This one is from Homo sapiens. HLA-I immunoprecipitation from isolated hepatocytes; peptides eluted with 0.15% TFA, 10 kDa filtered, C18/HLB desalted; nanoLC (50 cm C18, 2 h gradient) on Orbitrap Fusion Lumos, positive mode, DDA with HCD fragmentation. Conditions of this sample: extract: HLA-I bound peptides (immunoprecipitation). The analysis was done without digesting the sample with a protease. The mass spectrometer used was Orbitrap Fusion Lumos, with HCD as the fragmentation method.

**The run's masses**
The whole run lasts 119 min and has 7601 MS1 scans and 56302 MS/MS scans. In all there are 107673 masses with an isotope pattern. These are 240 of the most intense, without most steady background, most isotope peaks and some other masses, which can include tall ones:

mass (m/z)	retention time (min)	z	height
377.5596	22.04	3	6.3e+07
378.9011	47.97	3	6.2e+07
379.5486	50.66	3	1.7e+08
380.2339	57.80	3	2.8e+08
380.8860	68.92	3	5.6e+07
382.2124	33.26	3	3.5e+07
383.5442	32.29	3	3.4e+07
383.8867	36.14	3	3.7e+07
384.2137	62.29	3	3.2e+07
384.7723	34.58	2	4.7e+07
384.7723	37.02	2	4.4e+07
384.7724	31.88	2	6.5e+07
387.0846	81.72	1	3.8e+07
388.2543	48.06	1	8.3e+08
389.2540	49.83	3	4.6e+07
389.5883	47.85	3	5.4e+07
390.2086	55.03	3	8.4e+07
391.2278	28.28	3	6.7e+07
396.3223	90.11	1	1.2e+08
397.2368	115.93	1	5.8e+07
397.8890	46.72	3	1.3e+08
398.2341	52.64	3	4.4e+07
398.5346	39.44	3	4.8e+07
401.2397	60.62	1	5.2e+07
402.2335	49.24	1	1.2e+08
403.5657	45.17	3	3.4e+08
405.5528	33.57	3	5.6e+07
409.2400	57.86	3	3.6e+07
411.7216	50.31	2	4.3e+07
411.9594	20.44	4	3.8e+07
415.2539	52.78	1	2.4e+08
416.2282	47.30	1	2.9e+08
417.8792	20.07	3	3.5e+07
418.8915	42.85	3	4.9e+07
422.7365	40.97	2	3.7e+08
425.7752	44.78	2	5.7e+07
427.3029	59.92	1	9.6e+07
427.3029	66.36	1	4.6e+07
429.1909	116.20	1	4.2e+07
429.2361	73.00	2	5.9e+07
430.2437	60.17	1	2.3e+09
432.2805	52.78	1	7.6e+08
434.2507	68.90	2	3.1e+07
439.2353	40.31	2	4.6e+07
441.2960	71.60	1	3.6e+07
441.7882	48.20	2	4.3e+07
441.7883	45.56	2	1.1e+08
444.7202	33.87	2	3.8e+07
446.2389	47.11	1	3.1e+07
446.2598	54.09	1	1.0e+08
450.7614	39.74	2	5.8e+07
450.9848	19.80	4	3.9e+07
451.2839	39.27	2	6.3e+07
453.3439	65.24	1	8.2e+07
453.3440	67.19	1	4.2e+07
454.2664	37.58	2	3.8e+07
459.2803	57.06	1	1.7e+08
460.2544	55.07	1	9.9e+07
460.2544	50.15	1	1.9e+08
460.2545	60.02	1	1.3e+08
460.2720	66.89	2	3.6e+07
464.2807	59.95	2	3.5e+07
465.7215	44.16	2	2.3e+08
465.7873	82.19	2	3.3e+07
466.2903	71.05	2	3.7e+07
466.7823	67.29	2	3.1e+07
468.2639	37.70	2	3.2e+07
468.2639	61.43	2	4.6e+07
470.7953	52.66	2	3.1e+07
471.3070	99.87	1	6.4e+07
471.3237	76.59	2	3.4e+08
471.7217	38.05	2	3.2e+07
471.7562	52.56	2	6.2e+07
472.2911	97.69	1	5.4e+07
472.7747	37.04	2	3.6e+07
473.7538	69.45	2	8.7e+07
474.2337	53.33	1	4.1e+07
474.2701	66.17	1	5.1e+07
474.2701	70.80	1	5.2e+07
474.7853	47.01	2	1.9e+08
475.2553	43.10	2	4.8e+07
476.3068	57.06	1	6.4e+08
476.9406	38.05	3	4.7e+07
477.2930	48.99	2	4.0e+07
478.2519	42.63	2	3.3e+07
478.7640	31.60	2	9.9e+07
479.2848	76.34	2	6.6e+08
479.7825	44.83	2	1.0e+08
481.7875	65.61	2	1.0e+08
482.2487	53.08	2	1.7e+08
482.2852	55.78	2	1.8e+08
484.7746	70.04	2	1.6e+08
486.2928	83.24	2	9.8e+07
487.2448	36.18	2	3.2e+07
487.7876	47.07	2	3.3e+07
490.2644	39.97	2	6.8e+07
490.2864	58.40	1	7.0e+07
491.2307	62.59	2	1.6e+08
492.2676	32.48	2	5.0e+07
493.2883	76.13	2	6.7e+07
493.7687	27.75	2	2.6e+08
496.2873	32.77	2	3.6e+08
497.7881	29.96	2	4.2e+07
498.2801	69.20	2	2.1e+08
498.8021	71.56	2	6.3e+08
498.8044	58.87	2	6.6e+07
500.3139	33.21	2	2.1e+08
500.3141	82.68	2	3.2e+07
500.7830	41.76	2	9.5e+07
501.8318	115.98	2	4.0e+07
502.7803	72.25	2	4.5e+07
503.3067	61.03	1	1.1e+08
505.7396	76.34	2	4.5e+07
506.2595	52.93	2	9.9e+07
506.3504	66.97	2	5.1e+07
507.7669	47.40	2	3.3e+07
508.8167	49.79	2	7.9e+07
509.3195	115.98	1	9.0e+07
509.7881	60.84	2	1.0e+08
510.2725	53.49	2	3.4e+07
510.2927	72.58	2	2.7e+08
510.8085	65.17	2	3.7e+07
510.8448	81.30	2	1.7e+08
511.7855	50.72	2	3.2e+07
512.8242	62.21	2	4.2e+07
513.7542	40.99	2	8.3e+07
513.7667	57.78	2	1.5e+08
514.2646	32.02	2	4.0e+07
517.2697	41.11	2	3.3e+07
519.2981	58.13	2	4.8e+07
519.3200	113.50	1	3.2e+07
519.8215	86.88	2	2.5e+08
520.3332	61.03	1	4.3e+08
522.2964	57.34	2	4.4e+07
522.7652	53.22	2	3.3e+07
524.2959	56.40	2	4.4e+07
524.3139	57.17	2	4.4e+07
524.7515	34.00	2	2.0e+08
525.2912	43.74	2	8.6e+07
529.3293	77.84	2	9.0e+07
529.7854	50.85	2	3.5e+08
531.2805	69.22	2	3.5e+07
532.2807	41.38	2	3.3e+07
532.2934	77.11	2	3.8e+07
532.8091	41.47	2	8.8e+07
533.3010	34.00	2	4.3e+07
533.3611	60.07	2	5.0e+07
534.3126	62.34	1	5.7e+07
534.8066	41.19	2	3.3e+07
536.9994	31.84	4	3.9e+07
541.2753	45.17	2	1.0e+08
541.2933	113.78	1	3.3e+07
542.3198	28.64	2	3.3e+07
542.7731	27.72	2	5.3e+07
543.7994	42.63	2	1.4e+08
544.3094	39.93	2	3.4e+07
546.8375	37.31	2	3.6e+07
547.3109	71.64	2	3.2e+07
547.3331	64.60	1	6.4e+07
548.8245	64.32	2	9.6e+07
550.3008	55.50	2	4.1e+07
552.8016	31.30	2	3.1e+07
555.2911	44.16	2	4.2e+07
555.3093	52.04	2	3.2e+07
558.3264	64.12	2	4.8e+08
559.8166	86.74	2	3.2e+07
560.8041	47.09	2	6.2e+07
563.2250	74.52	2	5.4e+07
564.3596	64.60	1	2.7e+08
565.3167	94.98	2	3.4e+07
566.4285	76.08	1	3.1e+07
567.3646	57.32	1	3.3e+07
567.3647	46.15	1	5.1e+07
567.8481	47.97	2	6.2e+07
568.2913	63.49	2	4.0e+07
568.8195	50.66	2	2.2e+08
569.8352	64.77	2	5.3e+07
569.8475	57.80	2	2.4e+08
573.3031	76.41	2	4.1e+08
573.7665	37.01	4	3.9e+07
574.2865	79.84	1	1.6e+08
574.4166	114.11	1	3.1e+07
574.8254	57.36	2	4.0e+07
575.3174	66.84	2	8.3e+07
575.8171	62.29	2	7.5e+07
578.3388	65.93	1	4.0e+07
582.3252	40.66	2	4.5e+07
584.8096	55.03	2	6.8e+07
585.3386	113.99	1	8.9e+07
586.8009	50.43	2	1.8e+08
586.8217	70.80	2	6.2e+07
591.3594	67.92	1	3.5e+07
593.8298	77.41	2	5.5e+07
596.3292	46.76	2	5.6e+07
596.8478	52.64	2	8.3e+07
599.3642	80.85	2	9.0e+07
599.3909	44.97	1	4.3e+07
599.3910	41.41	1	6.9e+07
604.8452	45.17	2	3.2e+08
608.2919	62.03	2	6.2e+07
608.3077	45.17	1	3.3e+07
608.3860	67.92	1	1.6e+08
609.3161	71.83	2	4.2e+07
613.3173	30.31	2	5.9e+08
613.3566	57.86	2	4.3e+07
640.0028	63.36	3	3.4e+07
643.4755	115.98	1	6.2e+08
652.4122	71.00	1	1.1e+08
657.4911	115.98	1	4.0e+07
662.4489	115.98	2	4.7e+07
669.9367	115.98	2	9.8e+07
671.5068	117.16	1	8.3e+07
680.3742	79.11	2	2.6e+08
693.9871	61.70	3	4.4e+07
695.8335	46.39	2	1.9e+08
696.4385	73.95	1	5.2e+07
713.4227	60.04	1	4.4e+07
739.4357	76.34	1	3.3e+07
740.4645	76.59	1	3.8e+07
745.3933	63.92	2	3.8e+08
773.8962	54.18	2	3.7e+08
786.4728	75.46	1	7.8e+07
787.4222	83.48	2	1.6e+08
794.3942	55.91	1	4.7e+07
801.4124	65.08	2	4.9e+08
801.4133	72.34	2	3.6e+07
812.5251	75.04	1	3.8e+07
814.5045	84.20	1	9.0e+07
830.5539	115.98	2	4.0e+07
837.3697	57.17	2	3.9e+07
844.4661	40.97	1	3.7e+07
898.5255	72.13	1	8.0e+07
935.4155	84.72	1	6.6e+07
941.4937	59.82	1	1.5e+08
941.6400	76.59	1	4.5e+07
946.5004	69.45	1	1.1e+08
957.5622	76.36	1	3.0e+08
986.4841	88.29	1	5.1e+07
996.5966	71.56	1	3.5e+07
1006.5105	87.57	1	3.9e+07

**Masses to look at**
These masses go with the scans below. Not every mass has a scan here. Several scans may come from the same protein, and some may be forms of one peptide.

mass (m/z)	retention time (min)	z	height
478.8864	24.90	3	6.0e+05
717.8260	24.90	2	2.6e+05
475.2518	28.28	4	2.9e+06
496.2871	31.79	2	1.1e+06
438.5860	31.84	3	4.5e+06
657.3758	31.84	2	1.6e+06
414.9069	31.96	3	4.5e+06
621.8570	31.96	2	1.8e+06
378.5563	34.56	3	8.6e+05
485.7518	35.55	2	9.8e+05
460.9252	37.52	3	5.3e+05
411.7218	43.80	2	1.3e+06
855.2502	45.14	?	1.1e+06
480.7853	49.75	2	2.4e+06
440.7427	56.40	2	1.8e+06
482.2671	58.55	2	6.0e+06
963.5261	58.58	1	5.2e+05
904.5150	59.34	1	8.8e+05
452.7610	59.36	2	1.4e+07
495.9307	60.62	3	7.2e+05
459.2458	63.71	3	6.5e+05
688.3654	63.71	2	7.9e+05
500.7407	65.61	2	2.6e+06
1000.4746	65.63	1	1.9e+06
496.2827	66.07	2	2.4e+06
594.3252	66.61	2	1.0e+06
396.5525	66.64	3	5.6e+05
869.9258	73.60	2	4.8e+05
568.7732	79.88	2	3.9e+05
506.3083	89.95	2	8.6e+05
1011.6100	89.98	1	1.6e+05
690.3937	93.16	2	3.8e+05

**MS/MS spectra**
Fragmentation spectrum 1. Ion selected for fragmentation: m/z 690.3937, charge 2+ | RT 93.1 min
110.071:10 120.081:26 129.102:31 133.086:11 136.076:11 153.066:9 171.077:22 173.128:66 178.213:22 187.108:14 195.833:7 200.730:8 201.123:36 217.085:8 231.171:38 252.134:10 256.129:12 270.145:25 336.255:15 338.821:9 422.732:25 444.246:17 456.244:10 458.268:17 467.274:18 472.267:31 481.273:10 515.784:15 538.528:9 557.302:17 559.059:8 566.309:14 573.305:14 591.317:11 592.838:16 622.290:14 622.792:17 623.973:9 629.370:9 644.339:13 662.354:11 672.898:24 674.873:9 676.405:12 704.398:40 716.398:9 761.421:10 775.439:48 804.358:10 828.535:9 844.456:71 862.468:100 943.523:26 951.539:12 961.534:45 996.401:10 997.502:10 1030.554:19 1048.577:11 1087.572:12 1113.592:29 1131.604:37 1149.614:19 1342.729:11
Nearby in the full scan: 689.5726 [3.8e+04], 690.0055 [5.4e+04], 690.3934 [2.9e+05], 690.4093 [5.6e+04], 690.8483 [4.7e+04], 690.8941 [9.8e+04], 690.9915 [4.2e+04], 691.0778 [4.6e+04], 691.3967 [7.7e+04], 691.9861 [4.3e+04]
Sequences that fit: {"SLDKFLASVSTVL": "99%"}
Source protein: Hemoglobin subunit alpha (HBA1, P69905) (or a close relative)
Ion assignments:
immonium F	120.08
a2	173.13
SV internal	187.11
b2	201.12
y2	231.17
b8-H2O++	422.73
b4	444.25
b9-H2O++	472.27
b9++	481.27
b10-H2O++	515.78
b11-H2O++	566.31
b5-H2O	573.31
b5	591.32
a6	676.41
b6	704.40
b7	775.44
b8-H2O	844.46
b8	862.47
b9-H2O	943.52
b9	961.53
b10-H2O	1030.55
b10	1048.58
b11-H2O	1131.60
b11	1149.61

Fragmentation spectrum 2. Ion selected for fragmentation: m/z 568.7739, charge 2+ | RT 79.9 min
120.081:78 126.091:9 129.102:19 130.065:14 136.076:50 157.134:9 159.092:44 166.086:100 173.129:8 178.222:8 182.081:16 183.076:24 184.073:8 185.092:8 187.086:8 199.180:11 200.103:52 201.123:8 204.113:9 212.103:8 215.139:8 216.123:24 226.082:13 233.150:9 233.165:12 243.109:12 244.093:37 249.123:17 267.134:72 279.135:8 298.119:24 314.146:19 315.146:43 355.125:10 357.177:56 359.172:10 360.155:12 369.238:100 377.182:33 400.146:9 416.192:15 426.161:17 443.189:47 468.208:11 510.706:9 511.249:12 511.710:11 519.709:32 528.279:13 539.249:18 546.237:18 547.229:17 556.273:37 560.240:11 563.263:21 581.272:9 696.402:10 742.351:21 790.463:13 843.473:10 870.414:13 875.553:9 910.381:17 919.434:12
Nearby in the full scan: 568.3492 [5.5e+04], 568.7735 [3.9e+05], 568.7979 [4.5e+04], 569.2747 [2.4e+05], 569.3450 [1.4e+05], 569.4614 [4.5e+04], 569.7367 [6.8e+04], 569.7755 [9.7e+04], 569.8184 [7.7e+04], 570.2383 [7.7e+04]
Sequences that fit: {"AQNEIWQTF": "99%"}
Source protein: V-type proton ATPase 116 kDa subunit a 3 (TCIRG1, Q13488)
Ion assignments:
immonium F	120.08
immonium W	159.09
y1	166.09
b2-NH3	183.08
b2	200.10
NE-H2O internal	226.08
QN internal	243.11
NE internal	244.09
y2-H2O	249.12
y2	267.13
b3	314.15
WQ internal	315.15
NEI internal	357.18
y3-H2O	377.18
WQT internal	416.19
b4-NH3	426.16
b4	443.19
a5	528.28
b5-NH3	539.25
b5	556.27
y4-H2O	563.26
y4	581.27
b6	742.35
b7	870.41
y7-H2O	919.43

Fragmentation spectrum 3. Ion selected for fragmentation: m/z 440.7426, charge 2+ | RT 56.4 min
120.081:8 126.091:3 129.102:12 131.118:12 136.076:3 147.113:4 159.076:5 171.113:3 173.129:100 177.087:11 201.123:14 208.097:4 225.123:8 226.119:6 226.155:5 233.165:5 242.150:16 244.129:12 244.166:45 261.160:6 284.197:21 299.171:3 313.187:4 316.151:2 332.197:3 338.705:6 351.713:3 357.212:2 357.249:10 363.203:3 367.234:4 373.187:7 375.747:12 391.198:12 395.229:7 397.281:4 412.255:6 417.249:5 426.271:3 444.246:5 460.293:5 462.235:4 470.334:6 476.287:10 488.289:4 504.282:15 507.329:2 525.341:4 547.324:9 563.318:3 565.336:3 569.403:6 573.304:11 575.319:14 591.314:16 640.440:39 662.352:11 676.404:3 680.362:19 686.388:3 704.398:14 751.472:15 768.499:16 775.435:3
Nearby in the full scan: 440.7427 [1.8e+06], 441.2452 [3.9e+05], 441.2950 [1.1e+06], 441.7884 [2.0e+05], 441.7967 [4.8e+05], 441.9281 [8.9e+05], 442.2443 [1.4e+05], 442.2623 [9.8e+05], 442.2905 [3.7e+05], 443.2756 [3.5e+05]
Relative to scan 1, the neutral mass is about 499.30 Da lighter. Recurring here: that scan's b2, b4, b5, b6 and b7.
Sequences that fit: {"SLDKFLAS": "98%"}
Source protein: Hemoglobin subunit alpha (HBA1, P69905) (or a close relative)
Ion assignments:
immonium F	120.08
y2-H2O	159.08
a2	173.13
y2	177.09
b2	201.12
b3	316.15
FLA internal	332.20
LDK internal	357.21
DKF internal	391.20
b4	444.25
KFLA internal	460.29
LDKF internal	504.28
y5-H2O	547.32
a5	563.32
y5	565.34
b5-H2O	573.30
b5	591.31
y6-H2O	662.35
a6	676.40
y6	680.36
b6-H2O	686.39
b6	704.40
b7	775.44

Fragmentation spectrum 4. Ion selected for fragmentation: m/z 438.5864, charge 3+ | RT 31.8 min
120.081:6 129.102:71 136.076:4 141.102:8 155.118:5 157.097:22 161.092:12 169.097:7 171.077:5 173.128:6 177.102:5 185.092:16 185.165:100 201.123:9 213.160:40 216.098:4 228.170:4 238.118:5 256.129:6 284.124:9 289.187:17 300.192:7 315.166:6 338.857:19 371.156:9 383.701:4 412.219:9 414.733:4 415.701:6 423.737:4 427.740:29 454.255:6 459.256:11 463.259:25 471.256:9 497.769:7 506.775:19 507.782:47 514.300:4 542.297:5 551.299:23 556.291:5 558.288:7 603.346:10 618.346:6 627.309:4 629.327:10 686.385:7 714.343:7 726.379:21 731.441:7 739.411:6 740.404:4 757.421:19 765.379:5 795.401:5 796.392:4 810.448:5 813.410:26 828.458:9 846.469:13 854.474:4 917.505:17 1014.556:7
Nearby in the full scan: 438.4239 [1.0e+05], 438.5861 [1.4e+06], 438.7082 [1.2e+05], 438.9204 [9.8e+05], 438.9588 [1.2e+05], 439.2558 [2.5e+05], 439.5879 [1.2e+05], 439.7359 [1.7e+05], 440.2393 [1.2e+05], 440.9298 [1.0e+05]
Sequences that fit: {"VLSPADKTNVKAA": "99%"}
Source protein: Hemoglobin subunit alpha (HBA1, P69905) (or a close relative)
Ion assignments:
PA-CO internal	141.10
SP-CO internal	157.10
y2	161.09
PA internal	169.10
LS-CO internal	173.13
SP internal	185.09
a2	185.17
LS internal	201.12
b2	213.16
TN internal	216.10
VK internal	228.17
SPA-H2O internal	238.12
SPA internal	256.13
PAD internal	284.12
y3	289.19
b3	300.19
ADK internal	315.17
y10+++	338.86
SPAD internal	371.16
PADK internal	412.22
y8-H2O++	414.73
y8++	423.74
y9++	459.26
y10++	507.78
y11-H2O++	542.30
y11++	551.30
y6	603.35
PADKTN internal	627.31
y7	731.44
y8-H2O	828.46
y8	846.47
y9	917.51
y10	1014.56

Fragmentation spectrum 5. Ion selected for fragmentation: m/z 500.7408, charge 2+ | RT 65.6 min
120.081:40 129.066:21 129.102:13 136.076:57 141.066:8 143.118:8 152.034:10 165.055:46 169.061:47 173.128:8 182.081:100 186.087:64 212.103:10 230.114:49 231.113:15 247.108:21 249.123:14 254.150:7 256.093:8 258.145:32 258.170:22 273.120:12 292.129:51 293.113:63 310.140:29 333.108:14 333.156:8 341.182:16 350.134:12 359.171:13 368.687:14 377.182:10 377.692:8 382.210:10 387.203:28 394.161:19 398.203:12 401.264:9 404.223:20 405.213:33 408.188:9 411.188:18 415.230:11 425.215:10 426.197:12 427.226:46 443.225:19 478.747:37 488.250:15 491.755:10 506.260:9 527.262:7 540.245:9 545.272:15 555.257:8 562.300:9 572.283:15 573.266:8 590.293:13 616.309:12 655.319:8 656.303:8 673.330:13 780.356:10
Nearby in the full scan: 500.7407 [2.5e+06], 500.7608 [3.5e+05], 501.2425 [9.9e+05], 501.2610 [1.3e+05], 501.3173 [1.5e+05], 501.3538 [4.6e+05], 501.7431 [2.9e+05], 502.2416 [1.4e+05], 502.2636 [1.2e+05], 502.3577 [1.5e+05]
Sequences that fit: {"GQSGLFTQY": "98%"}
Source protein: Lysine-specific demethylase 4B (KDM4B, O94953) (or a close relative)
Ion assignments:
immonium F	120.08
immonium Y	136.08
b2-NH3	169.06
y1	182.08
b2	186.09
TQ-H2O internal	212.10
TQ internal	230.11
FT-H2O internal	231.11
FT internal	249.12
b3-NH3	256.09
SGL internal	258.15
b3	273.12
y2-H2O	292.13
y2-NH3	293.11
y2	310.14
FTQ-H2O internal	359.17
FTQ internal	377.18
y3-NH3	394.16
SGLF internal	405.21
y3	411.19
a5	415.23
b5-H2O	425.22
b5-NH3	426.20
b5	443.23
y4-H2O	540.25
a6	562.30
b6-H2O	572.28
b6-NH3	573.27
b6	590.29
b7-H2O	673.33

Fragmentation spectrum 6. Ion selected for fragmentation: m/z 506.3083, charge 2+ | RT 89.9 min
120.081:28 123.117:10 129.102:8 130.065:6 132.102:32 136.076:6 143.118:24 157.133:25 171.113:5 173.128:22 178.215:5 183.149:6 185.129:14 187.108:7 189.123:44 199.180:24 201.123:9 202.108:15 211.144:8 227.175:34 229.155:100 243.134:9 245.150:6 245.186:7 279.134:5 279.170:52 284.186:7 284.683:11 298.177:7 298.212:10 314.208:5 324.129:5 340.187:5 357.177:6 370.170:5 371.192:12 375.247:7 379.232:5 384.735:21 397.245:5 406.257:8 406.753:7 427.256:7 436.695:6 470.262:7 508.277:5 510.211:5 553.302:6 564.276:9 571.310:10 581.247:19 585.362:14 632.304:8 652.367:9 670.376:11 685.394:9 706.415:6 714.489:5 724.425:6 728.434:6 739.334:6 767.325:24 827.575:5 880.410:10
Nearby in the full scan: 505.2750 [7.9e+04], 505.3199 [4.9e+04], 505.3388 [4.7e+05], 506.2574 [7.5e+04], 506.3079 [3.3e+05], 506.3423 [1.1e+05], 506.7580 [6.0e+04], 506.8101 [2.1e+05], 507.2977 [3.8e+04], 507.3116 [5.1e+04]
Sequences that fit: {"ALIEPLSVGI": "99%"}
Source protein: Sorbitol dehydrogenase (SORD, Q00796)
Ion assignments:
y1	132.10
a2	157.13
y2-H2O	171.11
b2	185.13
y2	189.12
b3	298.21
b4	427.26
y6	585.36
b7-H2O	706.42
b7	724.43

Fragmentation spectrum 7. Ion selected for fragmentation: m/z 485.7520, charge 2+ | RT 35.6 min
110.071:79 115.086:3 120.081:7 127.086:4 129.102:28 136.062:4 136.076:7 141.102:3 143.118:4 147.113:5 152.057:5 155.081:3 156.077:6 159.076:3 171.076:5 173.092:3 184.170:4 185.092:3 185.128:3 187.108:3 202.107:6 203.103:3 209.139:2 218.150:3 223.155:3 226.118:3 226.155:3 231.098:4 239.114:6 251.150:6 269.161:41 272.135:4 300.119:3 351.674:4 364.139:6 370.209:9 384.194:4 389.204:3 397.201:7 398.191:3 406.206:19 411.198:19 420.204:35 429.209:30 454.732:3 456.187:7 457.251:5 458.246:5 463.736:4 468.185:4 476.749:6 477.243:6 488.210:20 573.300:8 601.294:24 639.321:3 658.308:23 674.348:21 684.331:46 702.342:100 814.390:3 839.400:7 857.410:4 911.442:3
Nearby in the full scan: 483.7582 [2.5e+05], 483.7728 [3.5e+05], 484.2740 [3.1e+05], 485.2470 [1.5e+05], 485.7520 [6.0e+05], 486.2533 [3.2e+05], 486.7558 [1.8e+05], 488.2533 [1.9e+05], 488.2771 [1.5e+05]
Sequences that fit: {"RDSEITHL": "99%"}
Source protein: Winged helix repair factor 1 (WHR1, P49842)
Ion assignments:
immonium H	110.07
TH internal	239.11
y2-H2O	251.15
y2	269.16
b2	272.14
b6++	351.67
y3	370.21
b7-H2O++	411.20
b7++	420.20
parent-H2O++	476.75
b4	488.21
a5	573.30
b5	601.29
a6	674.35
b6-H2O	684.33
b6	702.34
y7	814.39
b7	839.40

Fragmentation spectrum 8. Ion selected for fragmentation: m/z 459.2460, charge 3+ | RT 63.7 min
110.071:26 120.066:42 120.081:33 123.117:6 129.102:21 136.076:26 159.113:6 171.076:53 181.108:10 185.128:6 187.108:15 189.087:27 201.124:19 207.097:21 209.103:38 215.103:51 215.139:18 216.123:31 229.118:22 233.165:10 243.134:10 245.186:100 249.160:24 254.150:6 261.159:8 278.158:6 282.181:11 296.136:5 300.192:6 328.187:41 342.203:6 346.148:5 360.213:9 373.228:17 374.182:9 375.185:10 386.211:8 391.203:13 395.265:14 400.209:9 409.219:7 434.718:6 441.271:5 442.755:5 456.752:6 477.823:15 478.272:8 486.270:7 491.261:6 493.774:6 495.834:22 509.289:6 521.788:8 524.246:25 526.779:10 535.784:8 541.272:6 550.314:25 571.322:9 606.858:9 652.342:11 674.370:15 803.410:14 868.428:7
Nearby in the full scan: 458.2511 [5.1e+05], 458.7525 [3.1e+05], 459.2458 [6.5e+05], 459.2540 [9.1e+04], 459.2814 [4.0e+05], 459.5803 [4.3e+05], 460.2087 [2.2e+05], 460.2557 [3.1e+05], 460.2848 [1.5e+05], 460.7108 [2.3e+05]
Sequences that fit: {"HASLDKFLASVST": "99%"}
Source protein: Hemoglobin subunit alpha (HBA1, P69905) (or a close relative)
Ion assignments:
immonium H	110.07
y1	120.07
immonium F	120.08
a2	181.11
y2-H2O	189.09
y2	207.10
b2	209.10
b3	296.14
y4-H2O	375.19
b7++	400.21
b4	409.22
b8++	456.75
b5	524.25
b10-H2O++	526.78
b10++	535.78
b6	652.34

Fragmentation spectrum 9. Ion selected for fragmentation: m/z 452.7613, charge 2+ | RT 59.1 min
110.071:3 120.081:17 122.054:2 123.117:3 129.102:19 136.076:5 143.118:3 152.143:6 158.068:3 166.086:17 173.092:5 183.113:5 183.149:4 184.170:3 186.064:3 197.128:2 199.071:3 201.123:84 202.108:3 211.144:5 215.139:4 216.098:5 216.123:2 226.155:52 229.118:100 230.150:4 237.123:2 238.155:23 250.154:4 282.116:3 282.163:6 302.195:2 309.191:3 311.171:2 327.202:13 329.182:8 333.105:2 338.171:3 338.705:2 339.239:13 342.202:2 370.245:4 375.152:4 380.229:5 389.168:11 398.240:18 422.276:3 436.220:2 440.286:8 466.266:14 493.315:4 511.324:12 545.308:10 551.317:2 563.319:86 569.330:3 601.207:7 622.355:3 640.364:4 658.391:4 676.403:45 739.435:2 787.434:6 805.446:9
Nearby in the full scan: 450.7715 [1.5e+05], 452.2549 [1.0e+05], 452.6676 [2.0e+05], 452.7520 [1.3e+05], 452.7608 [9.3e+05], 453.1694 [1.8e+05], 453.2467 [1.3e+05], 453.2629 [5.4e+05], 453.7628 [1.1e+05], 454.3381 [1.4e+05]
Sequences that fit: {"VELPKTAF": "99%"}
Source protein: Inter-alpha-trypsin inhibitor heavy chain H3 (ITIH3, Q06033)
Ion assignments:
immonium F	120.08
y1	166.09
TA internal	173.09
LP-CO internal	183.15
a2	201.12
LP internal	211.14
PK internal	226.16
b2	229.12
KT internal	230.15
y2	237.12
y5++	282.16
PKT-H2O internal	309.19
PKT internal	327.20
y3	338.17
y6++	338.71
LPK internal	339.24
b3	342.20
PKTA internal	398.24
LPKT internal	440.29
y4	466.27
y5-H2O	545.31
y5	563.32
y6-H2O	658.39
y6	676.40
b7	739.44
y7-H2O	787.43
y7	805.45

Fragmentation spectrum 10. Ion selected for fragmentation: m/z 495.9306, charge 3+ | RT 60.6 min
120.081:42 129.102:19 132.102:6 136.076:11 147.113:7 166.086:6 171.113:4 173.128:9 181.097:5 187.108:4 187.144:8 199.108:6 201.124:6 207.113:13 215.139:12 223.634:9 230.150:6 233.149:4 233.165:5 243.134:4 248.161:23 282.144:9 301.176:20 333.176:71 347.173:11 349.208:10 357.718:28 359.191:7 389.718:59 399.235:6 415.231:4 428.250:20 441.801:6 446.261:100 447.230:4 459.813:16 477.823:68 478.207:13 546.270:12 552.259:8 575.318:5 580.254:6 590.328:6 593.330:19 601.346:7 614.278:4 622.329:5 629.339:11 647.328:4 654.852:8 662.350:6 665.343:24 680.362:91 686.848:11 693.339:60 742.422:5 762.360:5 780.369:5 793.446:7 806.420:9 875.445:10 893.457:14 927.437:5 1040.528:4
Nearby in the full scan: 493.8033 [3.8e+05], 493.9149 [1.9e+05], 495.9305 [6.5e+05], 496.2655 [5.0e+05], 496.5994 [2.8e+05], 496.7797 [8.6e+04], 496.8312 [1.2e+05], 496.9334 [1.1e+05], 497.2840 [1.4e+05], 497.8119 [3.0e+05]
Sequences that fit: {"LERM[+15.9949]FLSFPTTK": "99%"}
Source protein: Hemoglobin subunit alpha (HBA1, P69905) (or a close relative)
Ion assignments:
immonium F	120.08
y1-H2O	129.10
y1	147.11
PT-CO internal	171.11
LS-CO internal	173.13
PT-H2O internal	181.10
PT internal	199.11
LS internal	201.12
a2	215.14
y4++	223.63
y2-H2O	230.15
b2	243.13
y2	248.16
b5++	347.17
y3	349.21
b3	399.24
y4-H2O	428.25
y4	446.26
b7++	447.23
b4	546.27
y5-H2O	575.32
ERM[+15.9949]F internal	580.25
y10-CH4SO++	590.33
y5	593.33
y10++	622.33
b5-CH4SO	629.34
y11-CH4SO++	654.85
y6-H2O	662.35
a5	665.34
y6	680.36
y11++	686.85
b5	693.34
b6-CH4SO	742.42
y7	793.45
b6	806.42
b7-H2O	875.45
b7	893.46
b8	1040.53

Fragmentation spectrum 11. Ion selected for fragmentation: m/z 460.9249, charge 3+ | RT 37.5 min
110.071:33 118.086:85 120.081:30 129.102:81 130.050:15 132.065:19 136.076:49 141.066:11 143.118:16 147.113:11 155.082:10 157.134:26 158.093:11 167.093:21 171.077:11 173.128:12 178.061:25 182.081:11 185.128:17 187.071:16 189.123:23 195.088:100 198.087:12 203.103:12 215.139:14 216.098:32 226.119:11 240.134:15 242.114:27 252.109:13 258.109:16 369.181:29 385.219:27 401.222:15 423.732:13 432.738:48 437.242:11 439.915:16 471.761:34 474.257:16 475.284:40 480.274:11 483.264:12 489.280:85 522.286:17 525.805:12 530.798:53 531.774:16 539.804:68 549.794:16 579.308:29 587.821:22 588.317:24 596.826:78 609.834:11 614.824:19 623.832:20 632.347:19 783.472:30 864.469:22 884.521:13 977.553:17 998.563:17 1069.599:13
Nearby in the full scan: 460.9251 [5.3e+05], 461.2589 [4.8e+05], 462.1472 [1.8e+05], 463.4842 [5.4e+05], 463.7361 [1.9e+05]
Sequences that fit: {"GHGKKVADALTNAV": "99%"}
Source protein: Hemoglobin subunit alpha (HBA1, P69905) (or a close relative)
Ion assignments:
immonium H	110.07
y1	118.09
AL-CO internal	157.13
a2	167.09
AL internal	185.13
AD internal	187.07
y2	189.12
b2	195.09
TN-H2O internal	198.09
LT internal	215.14
TN internal	216.10
b3	252.11
ADA internal	258.11
b9-H2O++	423.73
b9++	432.74
b10-H2O++	480.27
b10++	489.28
b11-H2O++	530.80
b11++	539.80
b12-H2O++	587.82
b12-NH3++	588.32
b12++	596.83
b13-NH3++	623.83
b13++	632.35
b9	864.47
b10	977.55

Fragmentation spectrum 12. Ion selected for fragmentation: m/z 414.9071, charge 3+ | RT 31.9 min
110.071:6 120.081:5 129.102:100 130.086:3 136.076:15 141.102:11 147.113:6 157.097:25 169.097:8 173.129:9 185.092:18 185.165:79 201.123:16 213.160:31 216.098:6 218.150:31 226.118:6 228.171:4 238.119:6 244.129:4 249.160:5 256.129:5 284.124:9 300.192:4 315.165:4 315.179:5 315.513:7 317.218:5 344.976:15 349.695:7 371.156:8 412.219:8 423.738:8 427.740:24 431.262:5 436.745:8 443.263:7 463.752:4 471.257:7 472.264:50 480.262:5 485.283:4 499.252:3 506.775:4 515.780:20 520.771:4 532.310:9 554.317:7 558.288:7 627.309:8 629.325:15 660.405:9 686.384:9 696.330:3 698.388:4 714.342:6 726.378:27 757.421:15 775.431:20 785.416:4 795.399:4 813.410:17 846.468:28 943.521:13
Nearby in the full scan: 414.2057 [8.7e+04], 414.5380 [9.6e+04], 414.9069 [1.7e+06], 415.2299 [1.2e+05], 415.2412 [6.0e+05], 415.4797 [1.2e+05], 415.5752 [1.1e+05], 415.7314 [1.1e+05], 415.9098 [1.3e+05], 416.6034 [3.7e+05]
Against scan 4, the neutral mass is about 71.04 Da lighter. Recurring here: that scan's b2 and b3. Moved by the same mass: that scan's y3 to 218.15 (y2 here), y6 to 532.31 (y5 here), y7 to 660.41 (y6 here), y8 to 775.43 (y7 here), y9 to 846.47 (y8 here).
Sequences that fit: {"VLSPADKTNVKA": "99%"}
Source protein: Hemoglobin subunit alpha (HBA1, P69905) (or a close relative)
Ion assignments:
PA-CO internal	141.10
SP-CO internal	157.10
PA internal	169.10
SP internal	185.09
a2	185.17
y2-NH3	201.12
b2	213.16
TN internal	216.10
y2	218.15
VK internal	228.17
SPA-H2O internal	238.12
DK internal	244.13
SPA internal	256.13
PAD internal	284.12
b3	300.19
ADK internal	315.17
y9+++	315.18
y3	317.22
SPAD internal	371.16
PADK internal	412.22
y8++	423.74
y4	431.26
KTNV internal	443.26
b9++	463.75
y9++	472.26
y10-H2O++	506.78
y10++	515.78
y5	532.31
PADKTN internal	627.31
y6	660.41
y7-H2O	757.42
y7	775.43
y8	846.47
y9	943.52

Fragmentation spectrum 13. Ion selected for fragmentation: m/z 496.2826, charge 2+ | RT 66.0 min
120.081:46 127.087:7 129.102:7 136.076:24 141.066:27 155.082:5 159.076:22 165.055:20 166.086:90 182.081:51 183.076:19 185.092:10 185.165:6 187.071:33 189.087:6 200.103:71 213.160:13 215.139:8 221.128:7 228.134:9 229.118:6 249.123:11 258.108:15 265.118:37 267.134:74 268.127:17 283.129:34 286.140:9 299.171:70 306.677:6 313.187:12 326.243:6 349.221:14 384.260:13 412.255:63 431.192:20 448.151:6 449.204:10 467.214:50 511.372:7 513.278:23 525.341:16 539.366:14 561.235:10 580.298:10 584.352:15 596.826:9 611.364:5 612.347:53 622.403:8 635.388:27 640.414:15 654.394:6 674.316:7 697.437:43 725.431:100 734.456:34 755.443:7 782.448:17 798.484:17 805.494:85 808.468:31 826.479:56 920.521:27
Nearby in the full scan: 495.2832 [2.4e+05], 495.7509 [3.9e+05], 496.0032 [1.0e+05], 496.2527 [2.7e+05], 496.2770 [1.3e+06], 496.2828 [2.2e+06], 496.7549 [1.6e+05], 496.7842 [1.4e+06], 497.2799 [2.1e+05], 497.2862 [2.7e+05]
Sequences that fit: {"ADAVRVITF": "99%"}
Source protein: Laminin subunit alpha-2 (LAMA2, P24043)
Ion assignments:
immonium F	120.08
a2	159.08
y1	166.09
VI-CO internal	185.17
b2	187.07
VI internal	213.16
IT internal	215.14
y2-H2O	249.12
b3	258.11
y2	267.13
DAV internal	286.14
b6++	306.68
b5	513.28
a6	584.35
b6	612.35
y5	635.39
a7	697.44
b7	725.43
y6	734.46
a8	798.48
y7	805.49
b8-H2O	808.47
b8	826.48
y8	920.52

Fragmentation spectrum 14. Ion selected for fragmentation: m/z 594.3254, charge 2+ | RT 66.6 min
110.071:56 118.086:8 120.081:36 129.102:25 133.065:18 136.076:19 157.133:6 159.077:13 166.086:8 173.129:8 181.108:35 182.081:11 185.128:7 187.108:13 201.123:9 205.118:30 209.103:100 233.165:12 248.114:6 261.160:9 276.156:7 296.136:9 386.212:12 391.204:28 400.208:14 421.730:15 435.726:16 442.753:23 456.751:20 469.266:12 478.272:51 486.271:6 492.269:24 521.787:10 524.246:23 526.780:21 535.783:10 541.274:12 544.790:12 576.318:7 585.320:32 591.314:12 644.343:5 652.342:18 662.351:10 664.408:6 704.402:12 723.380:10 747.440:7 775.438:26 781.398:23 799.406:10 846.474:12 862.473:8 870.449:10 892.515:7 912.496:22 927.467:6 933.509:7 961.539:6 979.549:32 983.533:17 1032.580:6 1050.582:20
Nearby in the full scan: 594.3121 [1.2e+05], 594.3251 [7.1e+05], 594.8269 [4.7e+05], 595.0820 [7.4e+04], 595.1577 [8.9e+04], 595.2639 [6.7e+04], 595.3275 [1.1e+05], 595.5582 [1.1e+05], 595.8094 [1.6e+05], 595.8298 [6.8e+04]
Compared with scan 8, the neutral mass is about 188.08 Da lighter. Recurring here: scan 8's b2, b3, b5, b6, b7++, b8++ and b10++.
Sequences that fit: {"HASLDKFLASV": "99%"}
Source protein: Hemoglobin subunit alpha (HBA1, P69905) (or a close relative)
Ion assignments:
immonium H	110.07
y1	118.09
immonium F	120.08
LA-CO internal	157.13
AS internal	159.08
SL-CO internal	173.13
a2	181.11
LA internal	185.13
y2-H2O	187.11
SL internal	201.12
y2	205.12
b2	209.10
FL-CO internal	233.17
FL internal	261.16
y3	276.16
b3	296.14
b7++	400.21
b8++	456.75
b9++	492.27
b5	524.25
b10-H2O++	526.78
b10++	535.78
parent-H2O++	585.32
b6	652.34
y6	664.41
b7-H2O	781.40
b7	799.41
y8	892.52
b8	912.50
y9-H2O	961.54
y9	979.55
b9	983.53
y10-H2O	1032.58
y10	1050.58

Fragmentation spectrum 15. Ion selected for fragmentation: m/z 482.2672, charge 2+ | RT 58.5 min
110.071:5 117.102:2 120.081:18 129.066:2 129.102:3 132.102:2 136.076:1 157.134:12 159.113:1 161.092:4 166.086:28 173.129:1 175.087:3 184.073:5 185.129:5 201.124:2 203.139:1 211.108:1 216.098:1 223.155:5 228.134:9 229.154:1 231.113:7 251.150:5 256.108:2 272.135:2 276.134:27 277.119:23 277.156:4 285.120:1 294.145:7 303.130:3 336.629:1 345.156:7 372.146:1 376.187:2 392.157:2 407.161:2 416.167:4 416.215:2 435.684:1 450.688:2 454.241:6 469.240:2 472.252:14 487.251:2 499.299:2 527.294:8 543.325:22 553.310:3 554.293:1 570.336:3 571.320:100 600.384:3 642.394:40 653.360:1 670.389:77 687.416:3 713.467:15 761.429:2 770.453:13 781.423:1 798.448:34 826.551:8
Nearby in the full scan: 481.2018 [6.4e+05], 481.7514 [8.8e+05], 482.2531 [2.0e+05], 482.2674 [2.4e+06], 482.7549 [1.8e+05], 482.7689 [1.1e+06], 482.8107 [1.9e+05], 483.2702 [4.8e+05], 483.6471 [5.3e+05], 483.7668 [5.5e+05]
Sequences that fit: {"RDVTVVQF": "99%"}
Source protein: Retroelement silencing factor 1 (RESF1, Q9HCM1)
Ion assignments:
immonium F	120.08
y1	166.09
VT-CO internal	173.13
VT internal	201.12
VQ internal	228.13
b2	272.14
y2-H2O	276.13
y2-NH3	277.12
b5-H2O++	277.16
y2	294.15
y3-NH3	376.19
b4-H2O	454.24
b4	472.25
a5	543.33
b5-H2O	553.31
b5-NH3	554.29
b5	571.32
a6	642.39
b6-NH3	653.36
b6	670.39
a7	770.45
b7-NH3	781.42
b7	798.45

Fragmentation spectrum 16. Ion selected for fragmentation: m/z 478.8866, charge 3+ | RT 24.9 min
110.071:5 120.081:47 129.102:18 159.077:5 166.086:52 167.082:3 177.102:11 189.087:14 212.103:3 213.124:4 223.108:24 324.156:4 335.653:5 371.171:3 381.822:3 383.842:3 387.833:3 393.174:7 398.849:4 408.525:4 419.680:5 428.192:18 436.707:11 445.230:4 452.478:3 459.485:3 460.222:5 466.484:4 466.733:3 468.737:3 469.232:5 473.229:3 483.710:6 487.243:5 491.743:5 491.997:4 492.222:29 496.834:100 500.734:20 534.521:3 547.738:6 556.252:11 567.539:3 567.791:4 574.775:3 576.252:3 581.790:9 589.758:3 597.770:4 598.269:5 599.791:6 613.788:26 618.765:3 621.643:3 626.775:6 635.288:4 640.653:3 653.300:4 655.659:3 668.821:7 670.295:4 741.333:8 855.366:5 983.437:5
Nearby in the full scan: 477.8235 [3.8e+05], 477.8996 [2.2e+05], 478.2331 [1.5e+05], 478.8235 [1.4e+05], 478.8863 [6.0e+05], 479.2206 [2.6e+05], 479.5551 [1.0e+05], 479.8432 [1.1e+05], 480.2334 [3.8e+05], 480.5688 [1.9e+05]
Sequences that fit: {"KQM[+15.9949]EHANQQTGF": "99%"}
Source protein: G protein pathway suppressor 2 (GPS2, Q13227)
Ion assignments:
immonium H	110.07
b2-H2O++	120.08
TG internal	159.08
y1	166.09
y2	223.11
y3	324.16
b5++	335.65
b6++	371.17
b7-NH3++	419.68
b7++	428.19
b8-NH3++	483.71
b8++	492.22
b9-NH3++	547.74
b9++	556.25
b10-H2O++	597.77
b10-H2O++ M+1	598.27
b11-NH3++	626.78
b11++	635.29
b5	670.30
b6	741.33
b8	983.44

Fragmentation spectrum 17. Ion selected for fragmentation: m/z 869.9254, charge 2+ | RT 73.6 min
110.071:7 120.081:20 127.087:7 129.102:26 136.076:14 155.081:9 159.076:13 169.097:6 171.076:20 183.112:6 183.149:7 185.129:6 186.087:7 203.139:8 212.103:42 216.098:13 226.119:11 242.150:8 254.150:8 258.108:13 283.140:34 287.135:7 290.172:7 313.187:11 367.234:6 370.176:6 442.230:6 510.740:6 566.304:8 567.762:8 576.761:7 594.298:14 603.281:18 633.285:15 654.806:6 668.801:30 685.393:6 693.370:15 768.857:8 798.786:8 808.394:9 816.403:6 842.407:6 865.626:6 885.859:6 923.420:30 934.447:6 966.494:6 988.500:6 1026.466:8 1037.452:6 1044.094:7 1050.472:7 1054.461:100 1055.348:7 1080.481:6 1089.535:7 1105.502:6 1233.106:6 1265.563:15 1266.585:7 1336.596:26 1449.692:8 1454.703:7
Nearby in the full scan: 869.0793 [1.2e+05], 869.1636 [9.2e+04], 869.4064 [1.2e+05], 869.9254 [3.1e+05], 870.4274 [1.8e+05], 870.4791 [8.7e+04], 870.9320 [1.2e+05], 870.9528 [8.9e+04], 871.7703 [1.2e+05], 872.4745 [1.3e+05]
Sequences that fit: {"TNAVAHVDDMPNALSAL": "99%"}
Source protein: Hemoglobin subunit alpha (HBA1, P69905) (or a close relative)
Ion assignments:
immonium H	110.07
SA internal	159.08
y2-H2O	185.13
NA internal	186.09
y2	203.14
PN internal	212.10
b2	216.10
AVA internal	242.15
PNA internal	283.14
b3	287.14
y3	290.17
a6	566.30
b6	594.30
b12++	633.29
b13++	668.80
y7	685.39
b7	693.37
b15++	768.86
b8	808.39
b9	923.42
a10	1026.47
b10	1054.46
b12	1265.56
b13	1336.60
b14	1449.69

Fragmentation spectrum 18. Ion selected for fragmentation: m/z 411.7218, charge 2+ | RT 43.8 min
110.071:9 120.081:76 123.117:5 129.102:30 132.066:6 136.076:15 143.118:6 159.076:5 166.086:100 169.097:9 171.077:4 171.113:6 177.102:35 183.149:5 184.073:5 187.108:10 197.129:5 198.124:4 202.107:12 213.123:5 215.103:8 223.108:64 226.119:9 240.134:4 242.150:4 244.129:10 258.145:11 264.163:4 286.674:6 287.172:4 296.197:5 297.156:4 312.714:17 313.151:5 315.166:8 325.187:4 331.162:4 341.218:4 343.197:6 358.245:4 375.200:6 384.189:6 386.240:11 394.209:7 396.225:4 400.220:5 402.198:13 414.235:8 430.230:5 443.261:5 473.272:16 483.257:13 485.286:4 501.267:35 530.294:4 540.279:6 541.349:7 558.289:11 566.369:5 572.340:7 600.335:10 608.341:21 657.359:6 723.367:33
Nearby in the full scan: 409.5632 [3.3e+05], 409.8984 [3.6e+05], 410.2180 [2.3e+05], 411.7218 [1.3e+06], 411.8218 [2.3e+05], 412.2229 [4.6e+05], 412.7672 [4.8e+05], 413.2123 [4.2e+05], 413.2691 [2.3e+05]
Sequences that fit: {"VDKSAVGF": "99%"}
Source protein: Hematopoietic lineage cell-specific protein (HCLS1, P14317) (or a close relative)
Ion assignments:
immonium F	120.08
AV-CO internal	143.12
SA internal	159.08
y1	166.09
AV internal	171.11
a2	187.11
b2	215.10
y2	223.11
SAV-H2O internal	240.13
DK internal	244.13
SAV internal	258.15
KSA internal	287.17
DKS-H2O internal	313.15
SAVG internal	315.17
b3-H2O	325.19
DKS internal	331.16
b3	343.20
y4-H2O	375.20
KSAV internal	386.24
DKSA internal	402.20
b4	430.23
a5	473.27
b5-H2O	483.26
b5	501.27
a6	572.34
b6	600.34
y6	608.34
b7	657.36
y7	723.37

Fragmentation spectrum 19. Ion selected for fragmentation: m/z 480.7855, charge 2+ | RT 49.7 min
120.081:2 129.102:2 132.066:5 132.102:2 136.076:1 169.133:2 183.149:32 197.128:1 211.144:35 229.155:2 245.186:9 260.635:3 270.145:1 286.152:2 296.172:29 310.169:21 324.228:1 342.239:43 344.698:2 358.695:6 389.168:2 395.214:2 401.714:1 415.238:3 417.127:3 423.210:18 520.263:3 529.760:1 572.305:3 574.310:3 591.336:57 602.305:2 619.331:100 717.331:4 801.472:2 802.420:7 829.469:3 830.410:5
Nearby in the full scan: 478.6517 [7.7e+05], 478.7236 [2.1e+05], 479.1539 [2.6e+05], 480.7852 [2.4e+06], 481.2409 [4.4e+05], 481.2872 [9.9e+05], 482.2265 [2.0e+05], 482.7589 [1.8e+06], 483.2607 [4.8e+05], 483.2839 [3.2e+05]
Sequences that fit: {"REHPVPLL": "99%"}
Source protein: Hematopoietic lineage cell-specific protein (HCLS1, P14317)
Ion assignments:
y1	132.10
PV-CO internal	169.13
PL-CO internal	183.15
PV internal	197.13
PL internal	211.14
y2	245.19
b4++	260.64
b2	286.15
b5++	310.17
y3-H2O	324.23
y3	342.24
b6++	358.70
a3	395.21
b7++	415.24
b3	423.21
b4	520.26
a5	591.34
b5-NH3	602.31
b5	619.33
a7	801.47
b7	829.47

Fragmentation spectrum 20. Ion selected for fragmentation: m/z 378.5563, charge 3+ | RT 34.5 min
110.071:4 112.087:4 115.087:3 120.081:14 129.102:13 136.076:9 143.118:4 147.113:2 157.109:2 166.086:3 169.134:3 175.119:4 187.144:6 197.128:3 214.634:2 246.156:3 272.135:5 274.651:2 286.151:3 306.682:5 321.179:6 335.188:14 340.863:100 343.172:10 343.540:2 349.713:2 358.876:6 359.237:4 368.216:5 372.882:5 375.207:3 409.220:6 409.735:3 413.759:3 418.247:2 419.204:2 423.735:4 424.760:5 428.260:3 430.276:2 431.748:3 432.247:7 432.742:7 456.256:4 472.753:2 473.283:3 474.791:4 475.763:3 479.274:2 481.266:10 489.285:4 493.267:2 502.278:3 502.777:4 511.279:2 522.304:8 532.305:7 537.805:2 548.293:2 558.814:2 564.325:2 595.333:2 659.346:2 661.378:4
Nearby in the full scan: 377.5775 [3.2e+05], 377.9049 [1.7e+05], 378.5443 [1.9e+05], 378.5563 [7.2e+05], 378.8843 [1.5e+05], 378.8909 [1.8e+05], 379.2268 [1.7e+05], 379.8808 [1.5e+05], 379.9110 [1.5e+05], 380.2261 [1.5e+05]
Sequences that fit: {"REGIRYARI": "99%"}
Source protein: Lysine-specific demethylase 9 (RSBN1, Q5VWQ0) (or a close relative)
Ion assignments:
immonium R-NH3	112.09
immonium Y	136.08
b2	286.15
b5++	306.68
b3	343.17
y3	359.24
parent-NH3+++	372.88
b7++	423.74
y7++	424.76
a4	428.26
b4	456.26
y8++	489.29
b8-NH3++	493.27
y4	522.30
b5-NH3	595.33
y5-NH3	661.38

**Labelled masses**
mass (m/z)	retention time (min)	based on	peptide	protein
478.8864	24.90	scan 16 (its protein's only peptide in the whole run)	KQM[+15.9949]EHANQQTGF	GPS2 (rests on one peptide)
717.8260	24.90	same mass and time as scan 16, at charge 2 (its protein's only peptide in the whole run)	KQM[+15.9949]EHANQQTGF	GPS2 (rests on one peptide)
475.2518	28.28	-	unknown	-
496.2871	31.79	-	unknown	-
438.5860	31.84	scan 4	VLSPADKTNVKAA	HBA1 (or a close relative)
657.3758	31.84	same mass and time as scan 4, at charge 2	VLSPADKTNVKAA	HBA1 (or a close relative)
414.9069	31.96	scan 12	VLSPADKTNVKA	HBA1 (or a close relative)
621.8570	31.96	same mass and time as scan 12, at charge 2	VLSPADKTNVKA	HBA1 (or a close relative)
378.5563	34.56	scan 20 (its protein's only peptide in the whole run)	REGIRYARI	RSBN1 (or a close relative) (rests on one peptide)
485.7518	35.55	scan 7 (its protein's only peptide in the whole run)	RDSEITHL	WHR1 (rests on one peptide)
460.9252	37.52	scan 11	GHGKKVADALTNAV	HBA1 (or a close relative)
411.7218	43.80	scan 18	VDKSAVGF	HCLS1 (or a close relative)
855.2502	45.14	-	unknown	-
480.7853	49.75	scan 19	REHPVPLL	HCLS1
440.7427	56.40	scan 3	SLDKFLAS	HBA1 (or a close relative)
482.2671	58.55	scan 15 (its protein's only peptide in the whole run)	RDVTVVQF	RESF1 (rests on one peptide)
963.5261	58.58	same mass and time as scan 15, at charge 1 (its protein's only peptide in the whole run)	RDVTVVQF	RESF1 (rests on one peptide)
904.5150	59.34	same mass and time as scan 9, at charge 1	VELPKTAF	ITIH3
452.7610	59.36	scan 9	VELPKTAF	ITIH3
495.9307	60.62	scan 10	LERM[+15.9949]FLSFPTTK	HBA1 (or a close relative)
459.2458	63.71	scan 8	HASLDKFLASVST	HBA1 (or a close relative)
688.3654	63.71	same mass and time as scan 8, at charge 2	HASLDKFLASVST	HBA1 (or a close relative)
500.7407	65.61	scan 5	GQSGLFTQY	KDM4B (or a close relative)
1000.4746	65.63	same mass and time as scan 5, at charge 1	GQSGLFTQY	KDM4B (or a close relative)
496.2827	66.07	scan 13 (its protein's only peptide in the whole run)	ADAVRVITF	LAMA2 (rests on one peptide)
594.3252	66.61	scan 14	HASLDKFLASV	HBA1 (or a close relative)
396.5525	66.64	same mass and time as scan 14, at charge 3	HASLDKFLASV	HBA1 (or a close relative)
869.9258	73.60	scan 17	TNAVAHVDDMPNALSAL	HBA1 (or a close relative)
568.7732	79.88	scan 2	AQNEIWQTF	TCIRG1
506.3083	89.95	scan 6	ALIEPLSVGI	SORD
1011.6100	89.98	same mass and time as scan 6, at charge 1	ALIEPLSVGI	SORD
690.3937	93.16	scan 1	SLDKFLASVSTVL	HBA1 (or a close relative)

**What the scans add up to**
- Scans 1, 3, 4, 8, 10, 11, 12, 14 and 17: 9 peptides of Hemoglobin subunit alpha (HBA1, P69905). These scans cover residues 2-14, 30-41, 58-84 and 123-137 of its 142 residues.
- Scans 18 and 19: 2 peptides of Hematopoietic lineage cell-specific protein (HCLS1, P14317). These scans cover residues 205-212 and 321-328 of its 486 residues. 1 of the peptides could also come from a close relative.